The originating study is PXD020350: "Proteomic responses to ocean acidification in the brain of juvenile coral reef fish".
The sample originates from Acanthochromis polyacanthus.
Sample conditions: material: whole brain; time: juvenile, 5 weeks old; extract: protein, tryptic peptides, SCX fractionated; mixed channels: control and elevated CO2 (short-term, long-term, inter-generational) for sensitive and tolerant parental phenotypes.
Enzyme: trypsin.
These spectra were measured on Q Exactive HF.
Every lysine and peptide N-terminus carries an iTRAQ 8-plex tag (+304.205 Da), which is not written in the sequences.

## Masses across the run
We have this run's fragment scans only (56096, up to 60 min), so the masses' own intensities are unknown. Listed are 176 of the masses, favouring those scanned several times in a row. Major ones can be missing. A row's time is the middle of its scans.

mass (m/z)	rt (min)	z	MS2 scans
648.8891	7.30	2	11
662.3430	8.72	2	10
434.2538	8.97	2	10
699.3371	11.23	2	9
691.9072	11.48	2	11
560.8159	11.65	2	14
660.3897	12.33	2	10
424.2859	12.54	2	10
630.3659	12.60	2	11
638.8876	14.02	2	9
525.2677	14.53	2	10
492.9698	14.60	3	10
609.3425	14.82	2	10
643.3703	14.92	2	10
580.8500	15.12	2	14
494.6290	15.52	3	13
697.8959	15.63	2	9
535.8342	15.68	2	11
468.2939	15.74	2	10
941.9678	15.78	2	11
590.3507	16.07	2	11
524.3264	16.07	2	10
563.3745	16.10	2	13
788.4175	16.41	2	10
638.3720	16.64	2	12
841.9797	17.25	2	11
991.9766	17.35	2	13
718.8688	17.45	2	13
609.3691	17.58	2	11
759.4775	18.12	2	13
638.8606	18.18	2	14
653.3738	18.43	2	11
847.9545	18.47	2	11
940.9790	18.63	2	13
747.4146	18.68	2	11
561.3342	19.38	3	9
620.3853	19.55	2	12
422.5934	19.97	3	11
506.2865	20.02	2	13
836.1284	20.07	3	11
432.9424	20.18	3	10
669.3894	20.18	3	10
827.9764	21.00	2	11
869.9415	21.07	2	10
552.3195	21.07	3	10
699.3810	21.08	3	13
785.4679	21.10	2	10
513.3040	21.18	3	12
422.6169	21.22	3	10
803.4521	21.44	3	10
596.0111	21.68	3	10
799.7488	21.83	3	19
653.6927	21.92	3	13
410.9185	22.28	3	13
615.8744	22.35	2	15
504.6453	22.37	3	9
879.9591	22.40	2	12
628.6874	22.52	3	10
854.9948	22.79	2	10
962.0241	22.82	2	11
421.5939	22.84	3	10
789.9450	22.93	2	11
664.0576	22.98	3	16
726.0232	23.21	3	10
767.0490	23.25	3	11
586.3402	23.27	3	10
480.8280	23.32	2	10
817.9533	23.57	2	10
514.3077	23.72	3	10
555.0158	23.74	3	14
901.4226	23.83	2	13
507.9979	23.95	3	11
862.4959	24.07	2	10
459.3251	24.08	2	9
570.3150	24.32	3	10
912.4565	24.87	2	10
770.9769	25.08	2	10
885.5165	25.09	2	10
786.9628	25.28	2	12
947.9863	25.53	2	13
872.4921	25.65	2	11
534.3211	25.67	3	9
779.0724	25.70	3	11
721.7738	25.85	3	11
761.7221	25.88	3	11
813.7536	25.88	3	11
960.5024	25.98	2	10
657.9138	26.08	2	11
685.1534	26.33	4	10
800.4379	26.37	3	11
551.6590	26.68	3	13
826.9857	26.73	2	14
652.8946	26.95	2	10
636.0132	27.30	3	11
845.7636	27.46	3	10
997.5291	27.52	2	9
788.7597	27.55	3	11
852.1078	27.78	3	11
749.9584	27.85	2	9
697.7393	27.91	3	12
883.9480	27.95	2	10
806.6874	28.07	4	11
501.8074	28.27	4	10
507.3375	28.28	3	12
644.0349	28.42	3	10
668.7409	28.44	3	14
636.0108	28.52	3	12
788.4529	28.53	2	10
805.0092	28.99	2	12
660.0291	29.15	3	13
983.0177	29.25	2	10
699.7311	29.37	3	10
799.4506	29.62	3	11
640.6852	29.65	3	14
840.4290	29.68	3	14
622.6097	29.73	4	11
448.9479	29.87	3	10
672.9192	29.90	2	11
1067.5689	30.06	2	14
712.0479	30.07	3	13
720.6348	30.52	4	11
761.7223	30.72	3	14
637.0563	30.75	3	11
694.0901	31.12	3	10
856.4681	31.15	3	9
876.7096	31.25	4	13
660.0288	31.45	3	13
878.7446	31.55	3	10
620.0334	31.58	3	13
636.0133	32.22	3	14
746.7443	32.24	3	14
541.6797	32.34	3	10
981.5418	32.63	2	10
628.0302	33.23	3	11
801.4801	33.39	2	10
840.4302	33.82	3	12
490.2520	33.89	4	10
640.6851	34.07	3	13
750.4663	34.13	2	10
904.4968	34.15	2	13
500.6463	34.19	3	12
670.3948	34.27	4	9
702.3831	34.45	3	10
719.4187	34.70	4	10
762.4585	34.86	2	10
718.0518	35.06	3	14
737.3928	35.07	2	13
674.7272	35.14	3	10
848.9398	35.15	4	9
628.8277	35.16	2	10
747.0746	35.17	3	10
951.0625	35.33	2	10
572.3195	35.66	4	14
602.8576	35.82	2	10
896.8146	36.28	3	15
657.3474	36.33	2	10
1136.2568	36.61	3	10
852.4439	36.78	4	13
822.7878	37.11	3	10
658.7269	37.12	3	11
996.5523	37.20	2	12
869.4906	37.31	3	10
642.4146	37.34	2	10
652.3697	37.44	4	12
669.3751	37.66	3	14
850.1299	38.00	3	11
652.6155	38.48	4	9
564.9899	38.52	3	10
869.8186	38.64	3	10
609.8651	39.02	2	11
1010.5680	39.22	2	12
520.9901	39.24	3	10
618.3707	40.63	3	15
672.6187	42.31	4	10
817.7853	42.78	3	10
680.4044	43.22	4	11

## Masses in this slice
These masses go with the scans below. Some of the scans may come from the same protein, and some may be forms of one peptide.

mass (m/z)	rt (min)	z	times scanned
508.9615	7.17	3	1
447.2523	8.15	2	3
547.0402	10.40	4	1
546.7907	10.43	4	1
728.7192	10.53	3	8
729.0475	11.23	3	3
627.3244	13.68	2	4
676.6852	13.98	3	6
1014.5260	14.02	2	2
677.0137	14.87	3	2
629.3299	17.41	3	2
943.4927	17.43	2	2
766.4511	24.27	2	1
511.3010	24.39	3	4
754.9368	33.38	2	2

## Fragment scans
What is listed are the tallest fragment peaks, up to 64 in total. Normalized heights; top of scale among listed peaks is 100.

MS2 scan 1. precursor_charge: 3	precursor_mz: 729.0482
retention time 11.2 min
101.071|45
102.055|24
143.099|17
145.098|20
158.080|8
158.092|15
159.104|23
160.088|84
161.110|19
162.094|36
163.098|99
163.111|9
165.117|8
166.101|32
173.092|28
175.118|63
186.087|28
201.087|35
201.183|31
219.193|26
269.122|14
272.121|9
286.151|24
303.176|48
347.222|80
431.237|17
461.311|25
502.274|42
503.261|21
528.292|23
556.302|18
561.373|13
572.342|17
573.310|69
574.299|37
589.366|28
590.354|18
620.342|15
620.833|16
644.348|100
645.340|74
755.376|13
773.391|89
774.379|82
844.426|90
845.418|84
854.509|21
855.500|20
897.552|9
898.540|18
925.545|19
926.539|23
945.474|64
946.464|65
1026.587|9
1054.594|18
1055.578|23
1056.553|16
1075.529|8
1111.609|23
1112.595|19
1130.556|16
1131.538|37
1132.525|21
Best hit: R[Deamidated]QPPAAEGQTAEAAAQQR
Conf.: 0.30
Alternative assignments: RQ[Deamidated]PPAAEGQTAEAAAQQR 0.25; RQPPAAEGQ[Deamidated]TAEAAAQQR 0.25; RQPPAAEGQTAEAAAQQR at M+1 0.10
Source protein: Spectrin beta chain (A0A3Q1EEU2)
Peak identities under the best match: 175.12 = y1+, 303.18 = y2+, 431.24 = y3+, 502.27 = y4+, 573.31 = y5+, 644.35 = y6+, 773.39 = y7+, 844.43 = y8+, 945.47 = y9+, 1130.56 = y11+, 590.35 = b2+, 855.50 = b5+, 926.54 = b6+, 1055.58 = b7+, 528.29 = b7++, 1112.60 = b8+, 620.83 = b9++, 158.09 = y1-NH3+, 286.15 = y2-NH3+, 755.38 = y7-H2O+, 572.34 = b2-H2O+, 898.54 = a6+, 272.12 = internal-AAE, 101.07 = immonium Q, 102.06 = immonium E

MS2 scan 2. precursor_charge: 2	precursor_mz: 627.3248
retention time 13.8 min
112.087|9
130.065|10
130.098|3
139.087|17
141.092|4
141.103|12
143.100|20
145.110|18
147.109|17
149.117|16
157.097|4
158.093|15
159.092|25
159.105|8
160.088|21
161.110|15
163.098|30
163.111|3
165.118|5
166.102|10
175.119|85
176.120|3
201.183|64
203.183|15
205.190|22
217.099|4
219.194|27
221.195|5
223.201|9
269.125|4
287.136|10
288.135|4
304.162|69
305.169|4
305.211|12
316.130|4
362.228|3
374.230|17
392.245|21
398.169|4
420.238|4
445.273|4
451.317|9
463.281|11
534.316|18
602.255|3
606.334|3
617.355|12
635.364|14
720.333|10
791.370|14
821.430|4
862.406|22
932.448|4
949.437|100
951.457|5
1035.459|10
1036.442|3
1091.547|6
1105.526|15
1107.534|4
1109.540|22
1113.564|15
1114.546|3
Best hit: SAATWEER
Conf.: 0.99
Source protein: Spectrin beta chain (A0A3Q1EEU2)
Peak identities: 175.12 = y1+, 304.16 = y2+, 720.33 = y5+, 791.37 = y6+, 862.41 = y7+, 392.25 = b1+, 463.28 = b2+, 534.32 = b3+, 635.36 = b4+, 158.09 = y1-NH3+, 287.14 = y2-NH3+, 602.26 = y4-NH3+, 445.27 = b2-H2O+, 617.36 = b4-H2O+, 112.09 = immonium R-NH3, 159.09 = immonium W, 305.21 = whole tag, 176.12 = y1+ M+1

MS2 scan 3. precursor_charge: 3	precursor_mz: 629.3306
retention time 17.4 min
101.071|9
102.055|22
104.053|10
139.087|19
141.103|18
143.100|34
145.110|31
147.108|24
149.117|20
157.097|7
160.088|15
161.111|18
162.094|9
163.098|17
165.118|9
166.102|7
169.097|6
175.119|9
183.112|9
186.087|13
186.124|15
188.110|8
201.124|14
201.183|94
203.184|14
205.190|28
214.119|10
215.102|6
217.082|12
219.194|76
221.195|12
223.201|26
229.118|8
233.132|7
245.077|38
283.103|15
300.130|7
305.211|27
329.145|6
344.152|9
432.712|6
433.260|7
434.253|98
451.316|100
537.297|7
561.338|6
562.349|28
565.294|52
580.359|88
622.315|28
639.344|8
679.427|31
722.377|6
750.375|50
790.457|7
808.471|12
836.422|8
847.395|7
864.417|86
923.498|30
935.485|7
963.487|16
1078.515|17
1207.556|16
Best hit: EMGQNVDEVEK
Conf.: 0.99
Source protein: Spectrin beta chain (A0A3Q1EEU2)
Peak identities: 451.32 = y1+, 580.36 = y2+, 679.43 = y3+, 808.47 = y4+, 923.50 = y5+, 434.25 = b1+, 565.29 = b2+, 622.32 = b3+, 750.38 = b4+, 864.42 = b5+, 963.49 = b6+, 1078.52 = b7+, 1207.56 = b8+, 562.35 = y2-H2O+, 790.46 = y4-H2O+, 847.40 = b5-NH3+, 537.30 = a2+, 722.38 = a4+, 836.42 = a5+, 935.49 = a6+, 186.09 = internal-GQ, 186.12 = internal-NV-CO, 201.12 = internal-EV-CO, 214.12 = internal-NV, 215.10 = internal-VD, 217.08 = internal-DE-CO, 229.12 = internal-EV, 245.08 = internal-DE, 300.13 = internal-GQN, 329.15 = internal-NVD, 101.07 = immonium Q, 102.06 = immonium E, 104.05 = immonium M, 305.21 = whole tag

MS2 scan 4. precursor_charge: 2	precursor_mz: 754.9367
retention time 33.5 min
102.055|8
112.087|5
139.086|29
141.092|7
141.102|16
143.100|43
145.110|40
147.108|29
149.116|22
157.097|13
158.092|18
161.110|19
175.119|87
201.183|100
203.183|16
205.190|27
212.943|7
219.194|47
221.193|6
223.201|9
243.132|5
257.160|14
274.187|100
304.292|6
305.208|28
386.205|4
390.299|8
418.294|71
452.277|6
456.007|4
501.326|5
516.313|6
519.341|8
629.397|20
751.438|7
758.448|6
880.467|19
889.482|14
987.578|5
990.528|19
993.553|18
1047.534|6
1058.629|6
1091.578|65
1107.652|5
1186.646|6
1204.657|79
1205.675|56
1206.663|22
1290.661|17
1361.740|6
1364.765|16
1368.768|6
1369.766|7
Best hit: LTTMELLEVR
Conf.: 0.99
Source protein: Spectrin beta chain (A0A3Q1EEU2)
Peak identities: 175.12 = y1+, 274.19 = y2+, 516.31 = y4+, 629.40 = y5+, 758.45 = y6+, 889.48 = y7+, 990.53 = y8+, 1091.58 = y9+, 418.29 = b1+, 519.34 = b2+, 751.44 = b4+, 880.47 = b5+, 993.55 = b6+, 158.09 = y1-NH3+, 257.16 = y2-NH3+, 386.21 = y3-NH3+, 501.33 = b2-H2O+, 390.30 = a1+, 243.13 = internal-EL, 102.06 = immonium E, 112.09 = immonium R-NH3

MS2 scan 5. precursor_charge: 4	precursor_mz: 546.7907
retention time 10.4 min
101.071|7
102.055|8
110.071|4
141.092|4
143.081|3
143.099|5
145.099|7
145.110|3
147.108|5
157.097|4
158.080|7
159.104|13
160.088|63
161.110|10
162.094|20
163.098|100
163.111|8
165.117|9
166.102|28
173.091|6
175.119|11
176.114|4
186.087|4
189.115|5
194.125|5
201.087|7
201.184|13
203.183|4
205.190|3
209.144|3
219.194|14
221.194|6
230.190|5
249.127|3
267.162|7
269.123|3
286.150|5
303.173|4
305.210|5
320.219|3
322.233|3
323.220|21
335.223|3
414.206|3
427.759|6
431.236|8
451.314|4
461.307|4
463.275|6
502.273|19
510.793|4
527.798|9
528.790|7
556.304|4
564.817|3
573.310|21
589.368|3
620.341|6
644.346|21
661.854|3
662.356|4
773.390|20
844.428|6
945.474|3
Best hit: RQPPAAEGQTAEAAAQQR
Conf.: 0.99
Source protein: Spectrin beta chain (A0A3Q1EEU2)
Peak identities: 175.12 = y1+, 303.17 = y2+, 431.24 = y3+, 502.27 = y4+, 573.31 = y5+, 644.35 = y6+, 773.39 = y7+, 844.43 = y8+, 945.47 = y9+, 461.31 = b1+, 589.37 = b2+, 427.76 = b5++, 463.28 = b6++, 527.80 = b7++, 556.30 = b8++, 620.34 = b9++, 286.15 = y2-NH3+, 414.21 = y3-NH3+, 661.85 = b10-H2O++, 662.36 = b10-NH3++, 101.07 = immonium Q, 102.06 = immonium E, 305.21 = whole tag

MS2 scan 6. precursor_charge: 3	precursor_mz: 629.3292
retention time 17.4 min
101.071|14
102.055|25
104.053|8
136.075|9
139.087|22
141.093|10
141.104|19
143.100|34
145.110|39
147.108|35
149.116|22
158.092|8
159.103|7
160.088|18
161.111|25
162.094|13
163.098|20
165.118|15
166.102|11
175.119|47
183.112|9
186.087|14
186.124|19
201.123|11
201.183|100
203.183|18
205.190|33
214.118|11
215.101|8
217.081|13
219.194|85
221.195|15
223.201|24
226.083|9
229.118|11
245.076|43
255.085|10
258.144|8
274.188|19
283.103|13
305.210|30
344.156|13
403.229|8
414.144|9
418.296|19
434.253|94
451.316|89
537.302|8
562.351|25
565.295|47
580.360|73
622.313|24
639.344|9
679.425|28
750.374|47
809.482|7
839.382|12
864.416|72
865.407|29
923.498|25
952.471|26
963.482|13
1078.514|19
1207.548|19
Same precursor as scan 3 and at about the same time. Shared peaks include that scan's b5+, b6+, b7+, b8+, y1+, y2+, y3+ and y5+.
Best hit: EMGQNVDEVEK
Conf.: 0.99
Source protein: Spectrin beta chain (A0A3Q1EEU2)
Peak identities: 451.32 = y1+, 580.36 = y2+, 679.43 = y3+, 923.50 = y5+, 434.25 = b1+, 565.30 = b2+, 622.31 = b3+, 750.37 = b4+, 864.42 = b5+, 963.48 = b6+, 1078.51 = b7+, 1207.55 = b8+, 562.35 = y2-H2O+, 537.30 = a2+, 101.07 = immonium Q, 102.06 = immonium E, 104.05 = immonium M, 305.21 = whole tag

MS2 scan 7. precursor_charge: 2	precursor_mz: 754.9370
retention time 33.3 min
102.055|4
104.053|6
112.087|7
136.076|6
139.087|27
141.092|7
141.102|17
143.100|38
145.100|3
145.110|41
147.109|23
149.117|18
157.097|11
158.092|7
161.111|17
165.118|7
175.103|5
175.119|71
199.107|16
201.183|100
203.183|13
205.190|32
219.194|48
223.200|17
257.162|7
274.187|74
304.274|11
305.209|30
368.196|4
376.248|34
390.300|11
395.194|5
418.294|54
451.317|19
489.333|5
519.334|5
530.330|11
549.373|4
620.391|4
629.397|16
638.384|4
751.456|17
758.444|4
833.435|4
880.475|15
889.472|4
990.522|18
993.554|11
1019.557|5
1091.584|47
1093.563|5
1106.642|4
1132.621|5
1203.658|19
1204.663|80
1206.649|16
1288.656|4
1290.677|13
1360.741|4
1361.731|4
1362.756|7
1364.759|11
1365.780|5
The same precursor as scan 4 and at about the same time. The peaks in common include that scan's b6+, y1+, y2+, y5+, y6+, y7+, y8+ and y9+.
Best hit: LTTMELLEVR
Conf.: 0.99
Source protein: Spectrin beta chain (A0A3Q1EEU2)
Peak identities: 175.12 = y1+, 274.19 = y2+, 629.40 = y5+, 758.44 = y6+, 889.47 = y7+, 990.52 = y8+, 1091.58 = y9+, 418.29 = b1+, 620.39 = b3+, 880.48 = b5+, 993.55 = b6+, 1106.64 = b7+, 158.09 = y1-NH3+, 257.16 = y2-NH3+, 390.30 = a1+, 102.06 = immonium E, 104.05 = immonium M, 112.09 = immonium R-NH3

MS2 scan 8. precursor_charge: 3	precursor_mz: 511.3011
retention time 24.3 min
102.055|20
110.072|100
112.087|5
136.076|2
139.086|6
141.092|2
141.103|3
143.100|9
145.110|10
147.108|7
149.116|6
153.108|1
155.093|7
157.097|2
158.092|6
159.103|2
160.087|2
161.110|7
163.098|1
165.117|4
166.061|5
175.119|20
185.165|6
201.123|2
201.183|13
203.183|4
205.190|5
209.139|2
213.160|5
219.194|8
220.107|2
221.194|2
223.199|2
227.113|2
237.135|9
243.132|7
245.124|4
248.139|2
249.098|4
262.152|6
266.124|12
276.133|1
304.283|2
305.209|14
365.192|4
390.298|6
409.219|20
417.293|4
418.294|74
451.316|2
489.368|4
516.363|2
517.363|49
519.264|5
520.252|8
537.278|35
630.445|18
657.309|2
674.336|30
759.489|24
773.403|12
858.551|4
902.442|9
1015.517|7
Best hit: LVLEVHQFSR
Conf.: 0.99
Source protein: Spectrin beta chain (A0A3Q1EEU2)
Peak identities: 175.12 = y1+, 262.15 = y2+, 409.22 = y3+, 537.28 = y4+, 674.34 = y5+, 773.40 = y6+, 902.44 = y7+, 1015.52 = y8+, 418.29 = b1+, 517.36 = b2+, 630.45 = b3+, 759.49 = b4+, 858.55 = b5+, 158.09 = y1-NH3+, 245.12 = y2-NH3+, 519.26 = y4-H2O+, 520.25 = y4-NH3+, 657.31 = y5-NH3+, 390.30 = a1+, 489.37 = a2+, 185.17 = internal-VL-CO, 209.14 = internal-VH-CO, 213.16 = internal-VL, 237.14 = internal-VH, 243.13 = internal-LE, 248.14 = internal-QF-CO, 266.12 = internal-HQ, 276.13 = internal-QF, 365.19 = internal-VHQ, 102.06 = immonium E, 110.07 = immonium H, 112.09 = immonium R-NH3, 305.21 = whole tag

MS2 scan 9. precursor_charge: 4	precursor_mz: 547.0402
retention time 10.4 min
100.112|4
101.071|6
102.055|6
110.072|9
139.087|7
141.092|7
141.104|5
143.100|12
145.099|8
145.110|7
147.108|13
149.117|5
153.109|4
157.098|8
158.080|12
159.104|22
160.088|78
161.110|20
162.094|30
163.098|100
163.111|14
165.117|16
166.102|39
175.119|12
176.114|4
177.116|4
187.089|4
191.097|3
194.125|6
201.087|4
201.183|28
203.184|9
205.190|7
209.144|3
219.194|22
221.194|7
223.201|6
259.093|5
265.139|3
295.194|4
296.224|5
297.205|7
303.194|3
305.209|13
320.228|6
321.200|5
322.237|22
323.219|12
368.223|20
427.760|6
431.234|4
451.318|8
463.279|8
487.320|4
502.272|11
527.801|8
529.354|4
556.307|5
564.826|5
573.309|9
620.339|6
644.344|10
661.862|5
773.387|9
Best hit: RQPPAAEGQTAEAAAQQR at M+1
Conf.: 0.90
Source protein: Spectrin beta chain (A0A3Q1EEU2)
Peak identities: 175.12 = y1+, 431.23 = y3+, 502.27 = y4+, 573.31 = y5+, 644.34 = y6+, 773.39 = y7+, 295.19 = b2++, 427.76 = b5++, 463.28 = b6++, 527.80 = b7++, 556.31 = b8++, 620.34 = b9++, 661.86 = b10-H2O++, 101.07 = immonium Q, 102.06 = immonium E, 305.21 = whole tag

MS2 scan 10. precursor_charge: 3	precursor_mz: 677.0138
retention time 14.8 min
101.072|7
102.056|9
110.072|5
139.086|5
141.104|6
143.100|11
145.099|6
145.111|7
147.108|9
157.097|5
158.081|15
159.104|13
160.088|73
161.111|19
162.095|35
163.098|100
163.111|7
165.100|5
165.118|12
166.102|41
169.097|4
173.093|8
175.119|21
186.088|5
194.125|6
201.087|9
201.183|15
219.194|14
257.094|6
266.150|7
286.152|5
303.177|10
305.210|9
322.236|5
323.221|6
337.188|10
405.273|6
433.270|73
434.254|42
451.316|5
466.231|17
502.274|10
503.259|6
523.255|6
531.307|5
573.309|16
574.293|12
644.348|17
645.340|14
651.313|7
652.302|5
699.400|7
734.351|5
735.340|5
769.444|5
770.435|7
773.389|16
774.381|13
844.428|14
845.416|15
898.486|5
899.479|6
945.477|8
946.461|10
Compared with scan 5, the neutral mass is about 155.11 Da lighter. Shared peaks include that scan's y1+, y2+, y4+, y5+, y6+, y7+, y8+ and y9+. Moved by the same mass: that scan's b2+ to 434.25 (b1+ here).
Best hit: Q[Deamidated]PPAAEGQTAEAAAQQR
Conf.: 0.90
Source protein: Spectrin beta chain (A0A3Q1EEU2)
Peak identities: 175.12 = y1+, 303.18 = y2+, 502.27 = y4+, 573.31 = y5+, 644.35 = y6+, 773.39 = y7+, 844.43 = y8+, 945.48 = y9+, 434.25 = b1+, 531.31 = b2+, 699.40 = b4+, 770.44 = b5+, 899.48 = b6+, 286.15 = y2-NH3+, 266.15 = internal-PPA, 337.19 = internal-PPAA, 466.23 = internal-PPAAE, 523.26 = internal-PPAAEG, 101.07 = immonium Q, 102.06 = immonium E

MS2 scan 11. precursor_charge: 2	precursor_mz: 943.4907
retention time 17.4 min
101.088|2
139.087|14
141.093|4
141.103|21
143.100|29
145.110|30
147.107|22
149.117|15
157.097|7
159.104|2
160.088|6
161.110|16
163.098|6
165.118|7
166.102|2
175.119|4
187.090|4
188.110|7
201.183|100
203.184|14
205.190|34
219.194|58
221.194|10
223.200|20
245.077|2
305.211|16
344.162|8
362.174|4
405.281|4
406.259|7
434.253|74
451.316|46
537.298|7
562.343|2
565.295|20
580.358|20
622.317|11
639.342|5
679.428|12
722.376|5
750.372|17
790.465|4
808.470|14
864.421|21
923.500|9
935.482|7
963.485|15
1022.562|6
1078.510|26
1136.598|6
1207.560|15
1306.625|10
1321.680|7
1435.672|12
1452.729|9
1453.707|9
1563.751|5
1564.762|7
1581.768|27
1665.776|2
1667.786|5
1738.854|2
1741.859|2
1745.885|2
The same neutral mass as scan 6, in a different charge state and at about the same time. Shared peaks include that scan's b5+, b6+, b7+, b8+, y1+, y2+, y3+ and y5+.
Best hit: EMGQNVDEVEK
Conf.: 0.99
Source protein: Spectrin beta chain (A0A3Q1EEU2)
Peak identities: 451.32 = y1+, 580.36 = y2+, 679.43 = y3+, 808.47 = y4+, 923.50 = y5+, 1022.56 = y6+, 1136.60 = y7+, 1321.68 = y9+, 1452.73 = y10+, 434.25 = b1+, 565.30 = b2+, 622.32 = b3+, 750.37 = b4+, 864.42 = b5+, 963.49 = b6+, 1078.51 = b7+, 1207.56 = b8+, 1306.63 = b9+, 1435.67 = b10+, 562.34 = y2-H2O+, 790.47 = y4-H2O+, 406.26 = a1+, 537.30 = a2+, 722.38 = a4+, 245.08 = internal-DE, 305.21 = whole tag

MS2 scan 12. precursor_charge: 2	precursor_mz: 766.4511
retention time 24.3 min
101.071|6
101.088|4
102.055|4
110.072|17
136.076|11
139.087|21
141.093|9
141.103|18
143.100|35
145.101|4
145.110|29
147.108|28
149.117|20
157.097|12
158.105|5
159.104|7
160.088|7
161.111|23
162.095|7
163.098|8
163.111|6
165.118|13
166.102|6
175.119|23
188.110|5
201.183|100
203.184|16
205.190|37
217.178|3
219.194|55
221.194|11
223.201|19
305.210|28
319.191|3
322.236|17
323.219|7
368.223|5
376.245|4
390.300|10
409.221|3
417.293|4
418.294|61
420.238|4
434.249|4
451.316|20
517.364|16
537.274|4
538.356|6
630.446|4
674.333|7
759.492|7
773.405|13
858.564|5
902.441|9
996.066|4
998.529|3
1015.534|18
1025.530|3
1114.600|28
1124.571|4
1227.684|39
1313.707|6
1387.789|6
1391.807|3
The same neutral mass as scan 8, in a different charge state and at about the same time. Recurring here: that scan's b5+, y1+, y3+, y4+, y5+, y6+, y7+ and y8+.
Best hit: LVLEVHQFSR
Conf.: 0.99
Source protein: Spectrin beta chain (A0A3Q1EEU2)
Peak identities: 175.12 = y1+, 409.22 = y3+, 537.27 = y4+, 674.33 = y5+, 773.41 = y6+, 902.44 = y7+, 1015.53 = y8+, 1114.60 = y9+, 418.29 = b1+, 517.36 = b2+, 630.45 = b3+, 759.49 = b4+, 858.56 = b5+, 390.30 = a1+, 101.07 = immonium Q, 102.06 = immonium E, 110.07 = immonium H, 305.21 = whole tag

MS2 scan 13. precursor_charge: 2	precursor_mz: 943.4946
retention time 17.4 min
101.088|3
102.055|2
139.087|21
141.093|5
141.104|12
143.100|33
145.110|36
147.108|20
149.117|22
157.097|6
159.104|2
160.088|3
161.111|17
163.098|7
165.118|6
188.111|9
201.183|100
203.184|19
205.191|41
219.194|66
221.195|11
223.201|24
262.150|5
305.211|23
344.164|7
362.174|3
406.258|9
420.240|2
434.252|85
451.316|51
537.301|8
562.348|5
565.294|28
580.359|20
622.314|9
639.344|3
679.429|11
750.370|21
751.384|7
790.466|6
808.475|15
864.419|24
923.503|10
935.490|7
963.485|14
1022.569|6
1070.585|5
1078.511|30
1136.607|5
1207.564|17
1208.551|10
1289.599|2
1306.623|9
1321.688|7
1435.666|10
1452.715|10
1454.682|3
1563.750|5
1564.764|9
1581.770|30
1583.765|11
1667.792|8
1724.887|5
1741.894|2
The same neutral mass as scan 3, at another charge and at about the same time. Recurring here: that scan's b6+, b7+, b8+, y1+, y2+, y3+, y4+ and y5+.
Best hit: EMGQNVDEVEK
Conf.: 0.99
Source protein: Spectrin beta chain (A0A3Q1EEU2)
Peak identities: 451.32 = y1+, 580.36 = y2+, 679.43 = y3+, 808.48 = y4+, 923.50 = y5+, 1022.57 = y6+, 1136.61 = y7+, 1321.69 = y9+, 1452.72 = y10+, 434.25 = b1+, 565.29 = b2+, 622.31 = b3+, 750.37 = b4+, 864.42 = b5+, 963.49 = b6+, 1078.51 = b7+, 1207.56 = b8+, 1306.62 = b9+, 1435.67 = b10+, 562.35 = y2-H2O+, 790.47 = y4-H2O+, 1289.60 = b9-NH3+, 406.26 = a1+, 537.30 = a2+, 935.49 = a6+, 102.06 = immonium E, 305.21 = whole tag

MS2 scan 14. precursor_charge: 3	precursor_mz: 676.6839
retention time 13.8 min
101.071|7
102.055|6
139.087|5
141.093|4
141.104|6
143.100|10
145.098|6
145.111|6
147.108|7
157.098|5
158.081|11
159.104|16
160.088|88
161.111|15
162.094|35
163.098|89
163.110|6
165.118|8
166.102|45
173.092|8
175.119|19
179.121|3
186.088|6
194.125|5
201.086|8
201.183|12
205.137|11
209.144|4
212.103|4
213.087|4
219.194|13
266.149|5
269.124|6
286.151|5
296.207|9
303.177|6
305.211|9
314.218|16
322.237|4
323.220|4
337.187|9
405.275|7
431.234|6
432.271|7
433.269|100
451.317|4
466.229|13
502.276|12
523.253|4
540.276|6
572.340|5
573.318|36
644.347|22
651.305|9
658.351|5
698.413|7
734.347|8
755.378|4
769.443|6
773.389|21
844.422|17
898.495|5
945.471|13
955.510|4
Compared with scan 10, the neutral mass is about 0.99 Da lighter. The peaks in common include scan 10's y1+, y2+, y4+, y5+, y6+, y7+, y8+ and y9+. Shifted by that mass: that scan's b1+ to 433.27, b4+ to 698.41, b5+ to 769.44, b6+ to 898.50.
Best hit: QPPAAEGQTAEAAAQQR
Conf.: 0.99
Source protein: Spectrin beta chain (A0A3Q1EEU2)
Peak identities: 175.12 = y1+, 303.18 = y2+, 431.23 = y3+, 502.28 = y4+, 573.32 = y5+, 644.35 = y6+, 773.39 = y7+, 844.42 = y8+, 945.47 = y9+, 433.27 = b1+, 698.41 = b4+, 769.44 = b5+, 898.50 = b6+, 955.51 = b7+, 286.15 = y2-NH3+, 755.38 = y7-H2O+, 405.28 = a1+, 266.15 = internal-PPA, 337.19 = internal-PPAA, 466.23 = internal-PPAAE, 523.25 = internal-PPAAEG, 101.07 = immonium Q, 102.06 = immonium E, 305.21 = whole tag

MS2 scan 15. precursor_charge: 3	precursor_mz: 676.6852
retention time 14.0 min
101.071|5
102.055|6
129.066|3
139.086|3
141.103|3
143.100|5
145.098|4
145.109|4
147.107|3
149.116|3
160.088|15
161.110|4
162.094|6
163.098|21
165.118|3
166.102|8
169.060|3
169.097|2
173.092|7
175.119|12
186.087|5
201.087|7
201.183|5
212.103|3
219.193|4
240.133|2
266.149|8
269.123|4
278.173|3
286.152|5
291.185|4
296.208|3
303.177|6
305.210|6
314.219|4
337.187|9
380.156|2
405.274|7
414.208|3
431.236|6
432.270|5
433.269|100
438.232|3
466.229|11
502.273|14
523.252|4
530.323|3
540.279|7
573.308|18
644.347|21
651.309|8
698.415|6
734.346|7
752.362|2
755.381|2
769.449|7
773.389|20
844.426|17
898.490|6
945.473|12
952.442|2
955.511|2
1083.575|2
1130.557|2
Same precursor as scan 14 and at about the same time. The peaks in common include that scan's y2+, y3+, y4+, y5+, y6+, y7+, y8+ and y9+.
Best hit: QPPAAEGQTAEAAAQQR
Conf.: 0.99
Source protein: Spectrin beta chain (A0A3Q1EEU2)
Peak identities: 175.12 = y1+, 303.18 = y2+, 431.24 = y3+, 502.27 = y4+, 573.31 = y5+, 644.35 = y6+, 773.39 = y7+, 844.43 = y8+, 945.47 = y9+, 1130.56 = y11+, 433.27 = b1+, 530.32 = b2+, 698.42 = b4+, 769.45 = b5+, 898.49 = b6+, 955.51 = b7+, 1083.58 = b8+, 286.15 = y2-NH3+, 414.21 = y3-NH3+, 755.38 = y7-H2O+, 405.27 = a1+, 141.10 = internal-PA-CO, 145.10 = internal-TA-CO, 169.10 = internal-PA, 173.09 = internal-TA, 186.09 = internal-GQ, 201.09 = internal-AE, 240.13 = internal-PAA, 266.15 = internal-PPA, 337.19 = internal-PPAA, 466.23 = internal-PPAAE, 523.25 = internal-PPAAEG, 101.07 = immonium Q, 102.06 = immonium E, 305.21 = whole tag

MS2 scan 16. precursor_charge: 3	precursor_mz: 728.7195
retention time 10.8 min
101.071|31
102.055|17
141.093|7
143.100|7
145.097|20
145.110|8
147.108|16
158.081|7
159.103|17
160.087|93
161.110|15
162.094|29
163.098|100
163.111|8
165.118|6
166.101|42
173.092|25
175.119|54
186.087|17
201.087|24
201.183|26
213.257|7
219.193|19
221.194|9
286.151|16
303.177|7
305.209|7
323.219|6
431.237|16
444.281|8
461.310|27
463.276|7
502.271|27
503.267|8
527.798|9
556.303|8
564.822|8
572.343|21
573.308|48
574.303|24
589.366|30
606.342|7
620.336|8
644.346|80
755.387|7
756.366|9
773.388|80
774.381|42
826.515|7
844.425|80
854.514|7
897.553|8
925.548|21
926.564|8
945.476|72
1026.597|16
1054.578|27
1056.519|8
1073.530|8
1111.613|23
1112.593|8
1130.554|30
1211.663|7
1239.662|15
Same neutral mass as scan 5, at another charge and at about the same time. The peaks in common include that scan's y2+, y3+, y4+, y5+, y6+, y7+, y8+ and y9+.
Best hit: RQPPAAEGQTAEAAAQQR
Conf.: 0.99
Source protein: Spectrin beta chain (A0A3Q1EEU2)
Peak identities: 175.12 = y1+, 303.18 = y2+, 431.24 = y3+, 502.27 = y4+, 573.31 = y5+, 644.35 = y6+, 773.39 = y7+, 844.43 = y8+, 945.48 = y9+, 1073.53 = y10+, 1130.55 = y11+, 461.31 = b1+, 589.37 = b2+, 854.51 = b5+, 925.55 = b6+, 463.28 = b6++, 1054.58 = b7+, 527.80 = b7++, 1111.61 = b8+, 556.30 = b8++, 1239.66 = b9+, 620.34 = b9++, 286.15 = y2-NH3+, 755.39 = y7-H2O+, 756.37 = y7-NH3+, 1056.52 = y10-NH3+, 572.34 = b2-NH3+, 826.52 = a5+, 897.55 = a6+, 1026.60 = a7+, 145.10 = internal-TA-CO, 173.09 = internal-TA, 186.09 = internal-GQ, 201.09 = internal-AE, 101.07 = immonium Q, 102.06 = immonium E, 305.21 = whole tag

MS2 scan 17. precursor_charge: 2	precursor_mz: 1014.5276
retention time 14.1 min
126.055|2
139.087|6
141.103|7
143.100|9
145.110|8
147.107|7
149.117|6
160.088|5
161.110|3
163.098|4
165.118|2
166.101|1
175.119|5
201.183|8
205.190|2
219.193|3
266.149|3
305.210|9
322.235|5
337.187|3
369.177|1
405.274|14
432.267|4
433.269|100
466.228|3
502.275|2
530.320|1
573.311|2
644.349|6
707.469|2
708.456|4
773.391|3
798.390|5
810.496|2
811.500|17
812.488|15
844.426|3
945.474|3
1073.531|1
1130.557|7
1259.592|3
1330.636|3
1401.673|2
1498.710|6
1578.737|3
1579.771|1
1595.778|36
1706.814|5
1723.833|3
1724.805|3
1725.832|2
Same neutral mass as scan 15, at another charge and at about the same time. The peaks in common include scan 15's y1+, y4+, y5+, y6+, y7+, y8+, y9+ and y11+.
Best hit: QPPAAEGQTAEAAAQQR
Conf.: 0.99
Source protein: Spectrin beta chain (A0A3Q1EEU2)
Peak identities: 175.12 = y1+, 502.28 = y4+, 573.31 = y5+, 644.35 = y6+, 773.39 = y7+, 844.43 = y8+, 945.47 = y9+, 1073.53 = y10+, 1130.56 = y11+, 1259.59 = y12+, 1330.64 = y13+, 1401.67 = y14+, 1498.71 = y15+, 1595.78 = y16+, 798.39 = y16++, 433.27 = b1+, 530.32 = b2+, 1578.74 = y16-NH3+, 405.27 = a1+, 266.15 = internal-PPA, 337.19 = internal-PPAA, 369.18 = internal-PAAE, 466.23 = internal-PPAAE, 305.21 = whole tag

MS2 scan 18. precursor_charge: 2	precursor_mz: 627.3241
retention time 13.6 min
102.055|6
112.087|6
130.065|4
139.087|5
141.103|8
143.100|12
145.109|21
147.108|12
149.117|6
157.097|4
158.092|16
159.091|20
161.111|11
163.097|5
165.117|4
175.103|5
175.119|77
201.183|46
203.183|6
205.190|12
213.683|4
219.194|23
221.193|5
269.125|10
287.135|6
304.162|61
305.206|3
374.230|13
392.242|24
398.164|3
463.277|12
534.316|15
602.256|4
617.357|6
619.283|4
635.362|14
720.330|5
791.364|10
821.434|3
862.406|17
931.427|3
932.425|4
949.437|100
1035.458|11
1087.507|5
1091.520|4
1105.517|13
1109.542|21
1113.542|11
Same precursor as scan 2 and at about the same time. Shared peaks include that scan's b2+, b3+, b4+, y1+, y2+, y5+, y6+ and y7+.
Best hit: SAATWEER
Conf.: 0.99
Source protein: Spectrin beta chain (A0A3Q1EEU2)
Peak identities: 175.12 = y1+, 304.16 = y2+, 619.28 = y4+, 720.33 = y5+, 791.36 = y6+, 862.41 = y7+, 392.24 = b1+, 463.28 = b2+, 534.32 = b3+, 635.36 = b4+, 821.43 = b5+, 158.09 = y1-NH3+, 287.14 = y2-NH3+, 602.26 = y4-NH3+, 617.36 = b4-H2O+, 102.06 = immonium E, 112.09 = immonium R-NH3, 159.09 = immonium W

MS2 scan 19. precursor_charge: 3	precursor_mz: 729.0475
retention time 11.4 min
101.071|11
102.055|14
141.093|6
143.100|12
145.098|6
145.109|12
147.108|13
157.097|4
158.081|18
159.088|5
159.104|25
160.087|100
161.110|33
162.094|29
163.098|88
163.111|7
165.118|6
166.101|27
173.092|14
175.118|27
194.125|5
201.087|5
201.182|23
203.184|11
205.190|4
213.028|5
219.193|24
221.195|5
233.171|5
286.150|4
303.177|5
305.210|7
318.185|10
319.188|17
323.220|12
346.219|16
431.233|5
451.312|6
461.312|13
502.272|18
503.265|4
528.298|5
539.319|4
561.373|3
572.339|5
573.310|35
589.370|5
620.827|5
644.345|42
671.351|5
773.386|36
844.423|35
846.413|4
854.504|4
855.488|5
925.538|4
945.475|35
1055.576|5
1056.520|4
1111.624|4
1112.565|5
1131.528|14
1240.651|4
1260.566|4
Against scan 16, this peptide measures about 0.98 Da heavier. Shared peaks include scan 16's y2+, y3+, y4+, y5+, y6+, y7+, y8+ and y9+. Moved by the same mass, divided by the ion's charge: that scan's b9+ to 1240.65, b9++ to 620.83, y11+ to 1131.53.
Best hit: RQPPAAEGQ[Deamidated]TAEAAAQQR
Conf.: 0.95
Source protein: Spectrin beta chain (A0A3Q1EEU2)
Peak identities: 175.12 = y1+, 303.18 = y2+, 431.23 = y3+, 502.27 = y4+, 573.31 = y5+, 644.35 = y6+, 773.39 = y7+, 844.42 = y8+, 945.48 = y9+, 1131.53 = y11+, 1260.57 = y12+, 461.31 = b1+, 589.37 = b2+, 854.50 = b5+, 925.54 = b6+, 1111.62 = b8+, 1240.65 = b9+, 620.83 = b9++, 671.35 = b10++, 286.15 = y2-NH3+, 572.34 = b2-NH3+, 561.37 = a2+, 101.07 = immonium Q, 102.06 = immonium E, 305.21 = whole tag

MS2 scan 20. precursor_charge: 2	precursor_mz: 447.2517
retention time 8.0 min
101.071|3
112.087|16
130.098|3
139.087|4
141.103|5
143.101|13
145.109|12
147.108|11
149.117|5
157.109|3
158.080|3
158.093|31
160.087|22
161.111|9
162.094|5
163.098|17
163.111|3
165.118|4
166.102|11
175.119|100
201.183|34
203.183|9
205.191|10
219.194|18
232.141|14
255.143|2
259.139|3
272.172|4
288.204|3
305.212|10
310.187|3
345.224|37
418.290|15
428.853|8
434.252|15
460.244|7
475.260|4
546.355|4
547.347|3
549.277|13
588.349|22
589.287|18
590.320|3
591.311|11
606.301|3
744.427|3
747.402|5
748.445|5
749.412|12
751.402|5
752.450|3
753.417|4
Best hit: no confident match

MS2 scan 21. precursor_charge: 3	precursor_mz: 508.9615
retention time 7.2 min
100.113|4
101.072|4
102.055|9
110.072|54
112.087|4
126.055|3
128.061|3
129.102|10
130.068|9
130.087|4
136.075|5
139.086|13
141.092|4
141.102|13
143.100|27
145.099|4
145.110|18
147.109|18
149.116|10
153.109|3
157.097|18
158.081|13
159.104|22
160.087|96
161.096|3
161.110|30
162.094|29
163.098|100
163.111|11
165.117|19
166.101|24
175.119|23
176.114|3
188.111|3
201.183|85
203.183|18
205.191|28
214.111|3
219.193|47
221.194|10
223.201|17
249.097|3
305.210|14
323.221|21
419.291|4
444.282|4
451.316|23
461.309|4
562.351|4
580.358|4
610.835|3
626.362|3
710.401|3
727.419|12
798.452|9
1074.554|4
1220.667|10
Best hit: RHEAFEK
Conf.: 0.90
Source protein: Spectrin beta chain (A0A3Q1EEU2)
Peak identities: 451.32 = y1+, 580.36 = y2+, 461.31 = b1+, 727.42 = b3+, 798.45 = b4+, 1074.55 = b6+, 562.35 = y2-H2O+, 710.40 = b3-NH3+, 102.06 = immonium E, 110.07 = immonium H, 112.09 = immonium R-NH3, 305.21 = whole tag

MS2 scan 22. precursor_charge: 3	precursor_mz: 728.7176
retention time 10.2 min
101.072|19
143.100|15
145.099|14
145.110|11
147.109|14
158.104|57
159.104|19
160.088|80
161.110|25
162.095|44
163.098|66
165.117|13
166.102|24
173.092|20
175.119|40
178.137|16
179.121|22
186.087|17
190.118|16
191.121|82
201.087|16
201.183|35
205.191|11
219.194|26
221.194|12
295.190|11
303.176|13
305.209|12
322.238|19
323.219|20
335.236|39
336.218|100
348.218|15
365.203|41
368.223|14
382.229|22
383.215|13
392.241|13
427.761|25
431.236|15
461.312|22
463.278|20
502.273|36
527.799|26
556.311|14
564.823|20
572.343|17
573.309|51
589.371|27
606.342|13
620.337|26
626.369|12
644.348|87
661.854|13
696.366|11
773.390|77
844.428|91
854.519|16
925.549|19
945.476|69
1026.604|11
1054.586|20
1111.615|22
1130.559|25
The same neutral mass as scan 5, at another charge and at about the same time. Recurring here: scan 5's y2+, y3+, y4+, y5+, y6+, y7+, y8+ and y9+.
Best hit: RQPPAAEGQTAEAAAQQR
Conf.: 0.99
Source protein: Spectrin beta chain (A0A3Q1EEU2)
Peak identities: 175.12 = y1+, 303.18 = y2+, 431.24 = y3+, 502.27 = y4+, 573.31 = y5+, 644.35 = y6+, 773.39 = y7+, 844.43 = y8+, 945.48 = y9+, 1130.56 = y11+, 461.31 = b1+, 589.37 = b2+, 295.19 = b2++, 392.24 = b4++, 854.52 = b5+, 427.76 = b5++, 925.55 = b6+, 463.28 = b6++, 1054.59 = b7+, 527.80 = b7++, 1111.62 = b8+, 556.31 = b8++, 620.34 = b9++, 572.34 = b2-NH3+, 661.85 = b10-H2O++, 1026.60 = a7+, 145.10 = internal-TA-CO, 173.09 = internal-TA, 186.09 = internal-GQ, 201.09 = internal-AE, 101.07 = immonium Q

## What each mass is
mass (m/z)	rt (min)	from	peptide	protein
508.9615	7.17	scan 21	RHEAFEK	Spectrin beta chain (A0A3Q1EEU2)
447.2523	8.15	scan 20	unknown	-
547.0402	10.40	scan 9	RQPPAAEGQTAEAAAQQR at M+1	Spectrin beta chain (A0A3Q1EEU2)
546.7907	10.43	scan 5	RQPPAAEGQTAEAAAQQR	Spectrin beta chain (A0A3Q1EEU2)
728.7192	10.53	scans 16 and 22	RQPPAAEGQTAEAAAQQR	Spectrin beta chain (A0A3Q1EEU2)
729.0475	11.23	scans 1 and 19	RQPPAAEGQ[Deamidated]TAEAAAQQR	Spectrin beta chain (A0A3Q1EEU2)
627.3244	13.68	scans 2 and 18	SAATWEER	Spectrin beta chain (A0A3Q1EEU2)
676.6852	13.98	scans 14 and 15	QPPAAEGQTAEAAAQQR	Spectrin beta chain (A0A3Q1EEU2)
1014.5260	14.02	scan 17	QPPAAEGQTAEAAAQQR	Spectrin beta chain (A0A3Q1EEU2)
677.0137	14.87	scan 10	Q[Deamidated]PPAAEGQTAEAAAQQR	Spectrin beta chain (A0A3Q1EEU2)
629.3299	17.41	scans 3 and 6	EMGQNVDEVEK	Spectrin beta chain (A0A3Q1EEU2)
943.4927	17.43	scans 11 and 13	EMGQNVDEVEK	Spectrin beta chain (A0A3Q1EEU2)
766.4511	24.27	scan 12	LVLEVHQFSR	Spectrin beta chain (A0A3Q1EEU2)
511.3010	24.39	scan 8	LVLEVHQFSR	Spectrin beta chain (A0A3Q1EEU2)
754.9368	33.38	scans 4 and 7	LTTMELLEVR	Spectrin beta chain (A0A3Q1EEU2)

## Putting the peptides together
- Scans 1, 2, 3, 4, 5, 6, 7, 8, 9, 10, 11, 12, 13, 14, 15, 16, 17, 18, 19, 21 and 22: 7 peptides of Spectrin beta chain (A0A3Q1EEU2). These scans cover residues 1934-1943, 1963-1973, 1977-1991, 1998-2007 and 2017-2034 of its 2034 residues.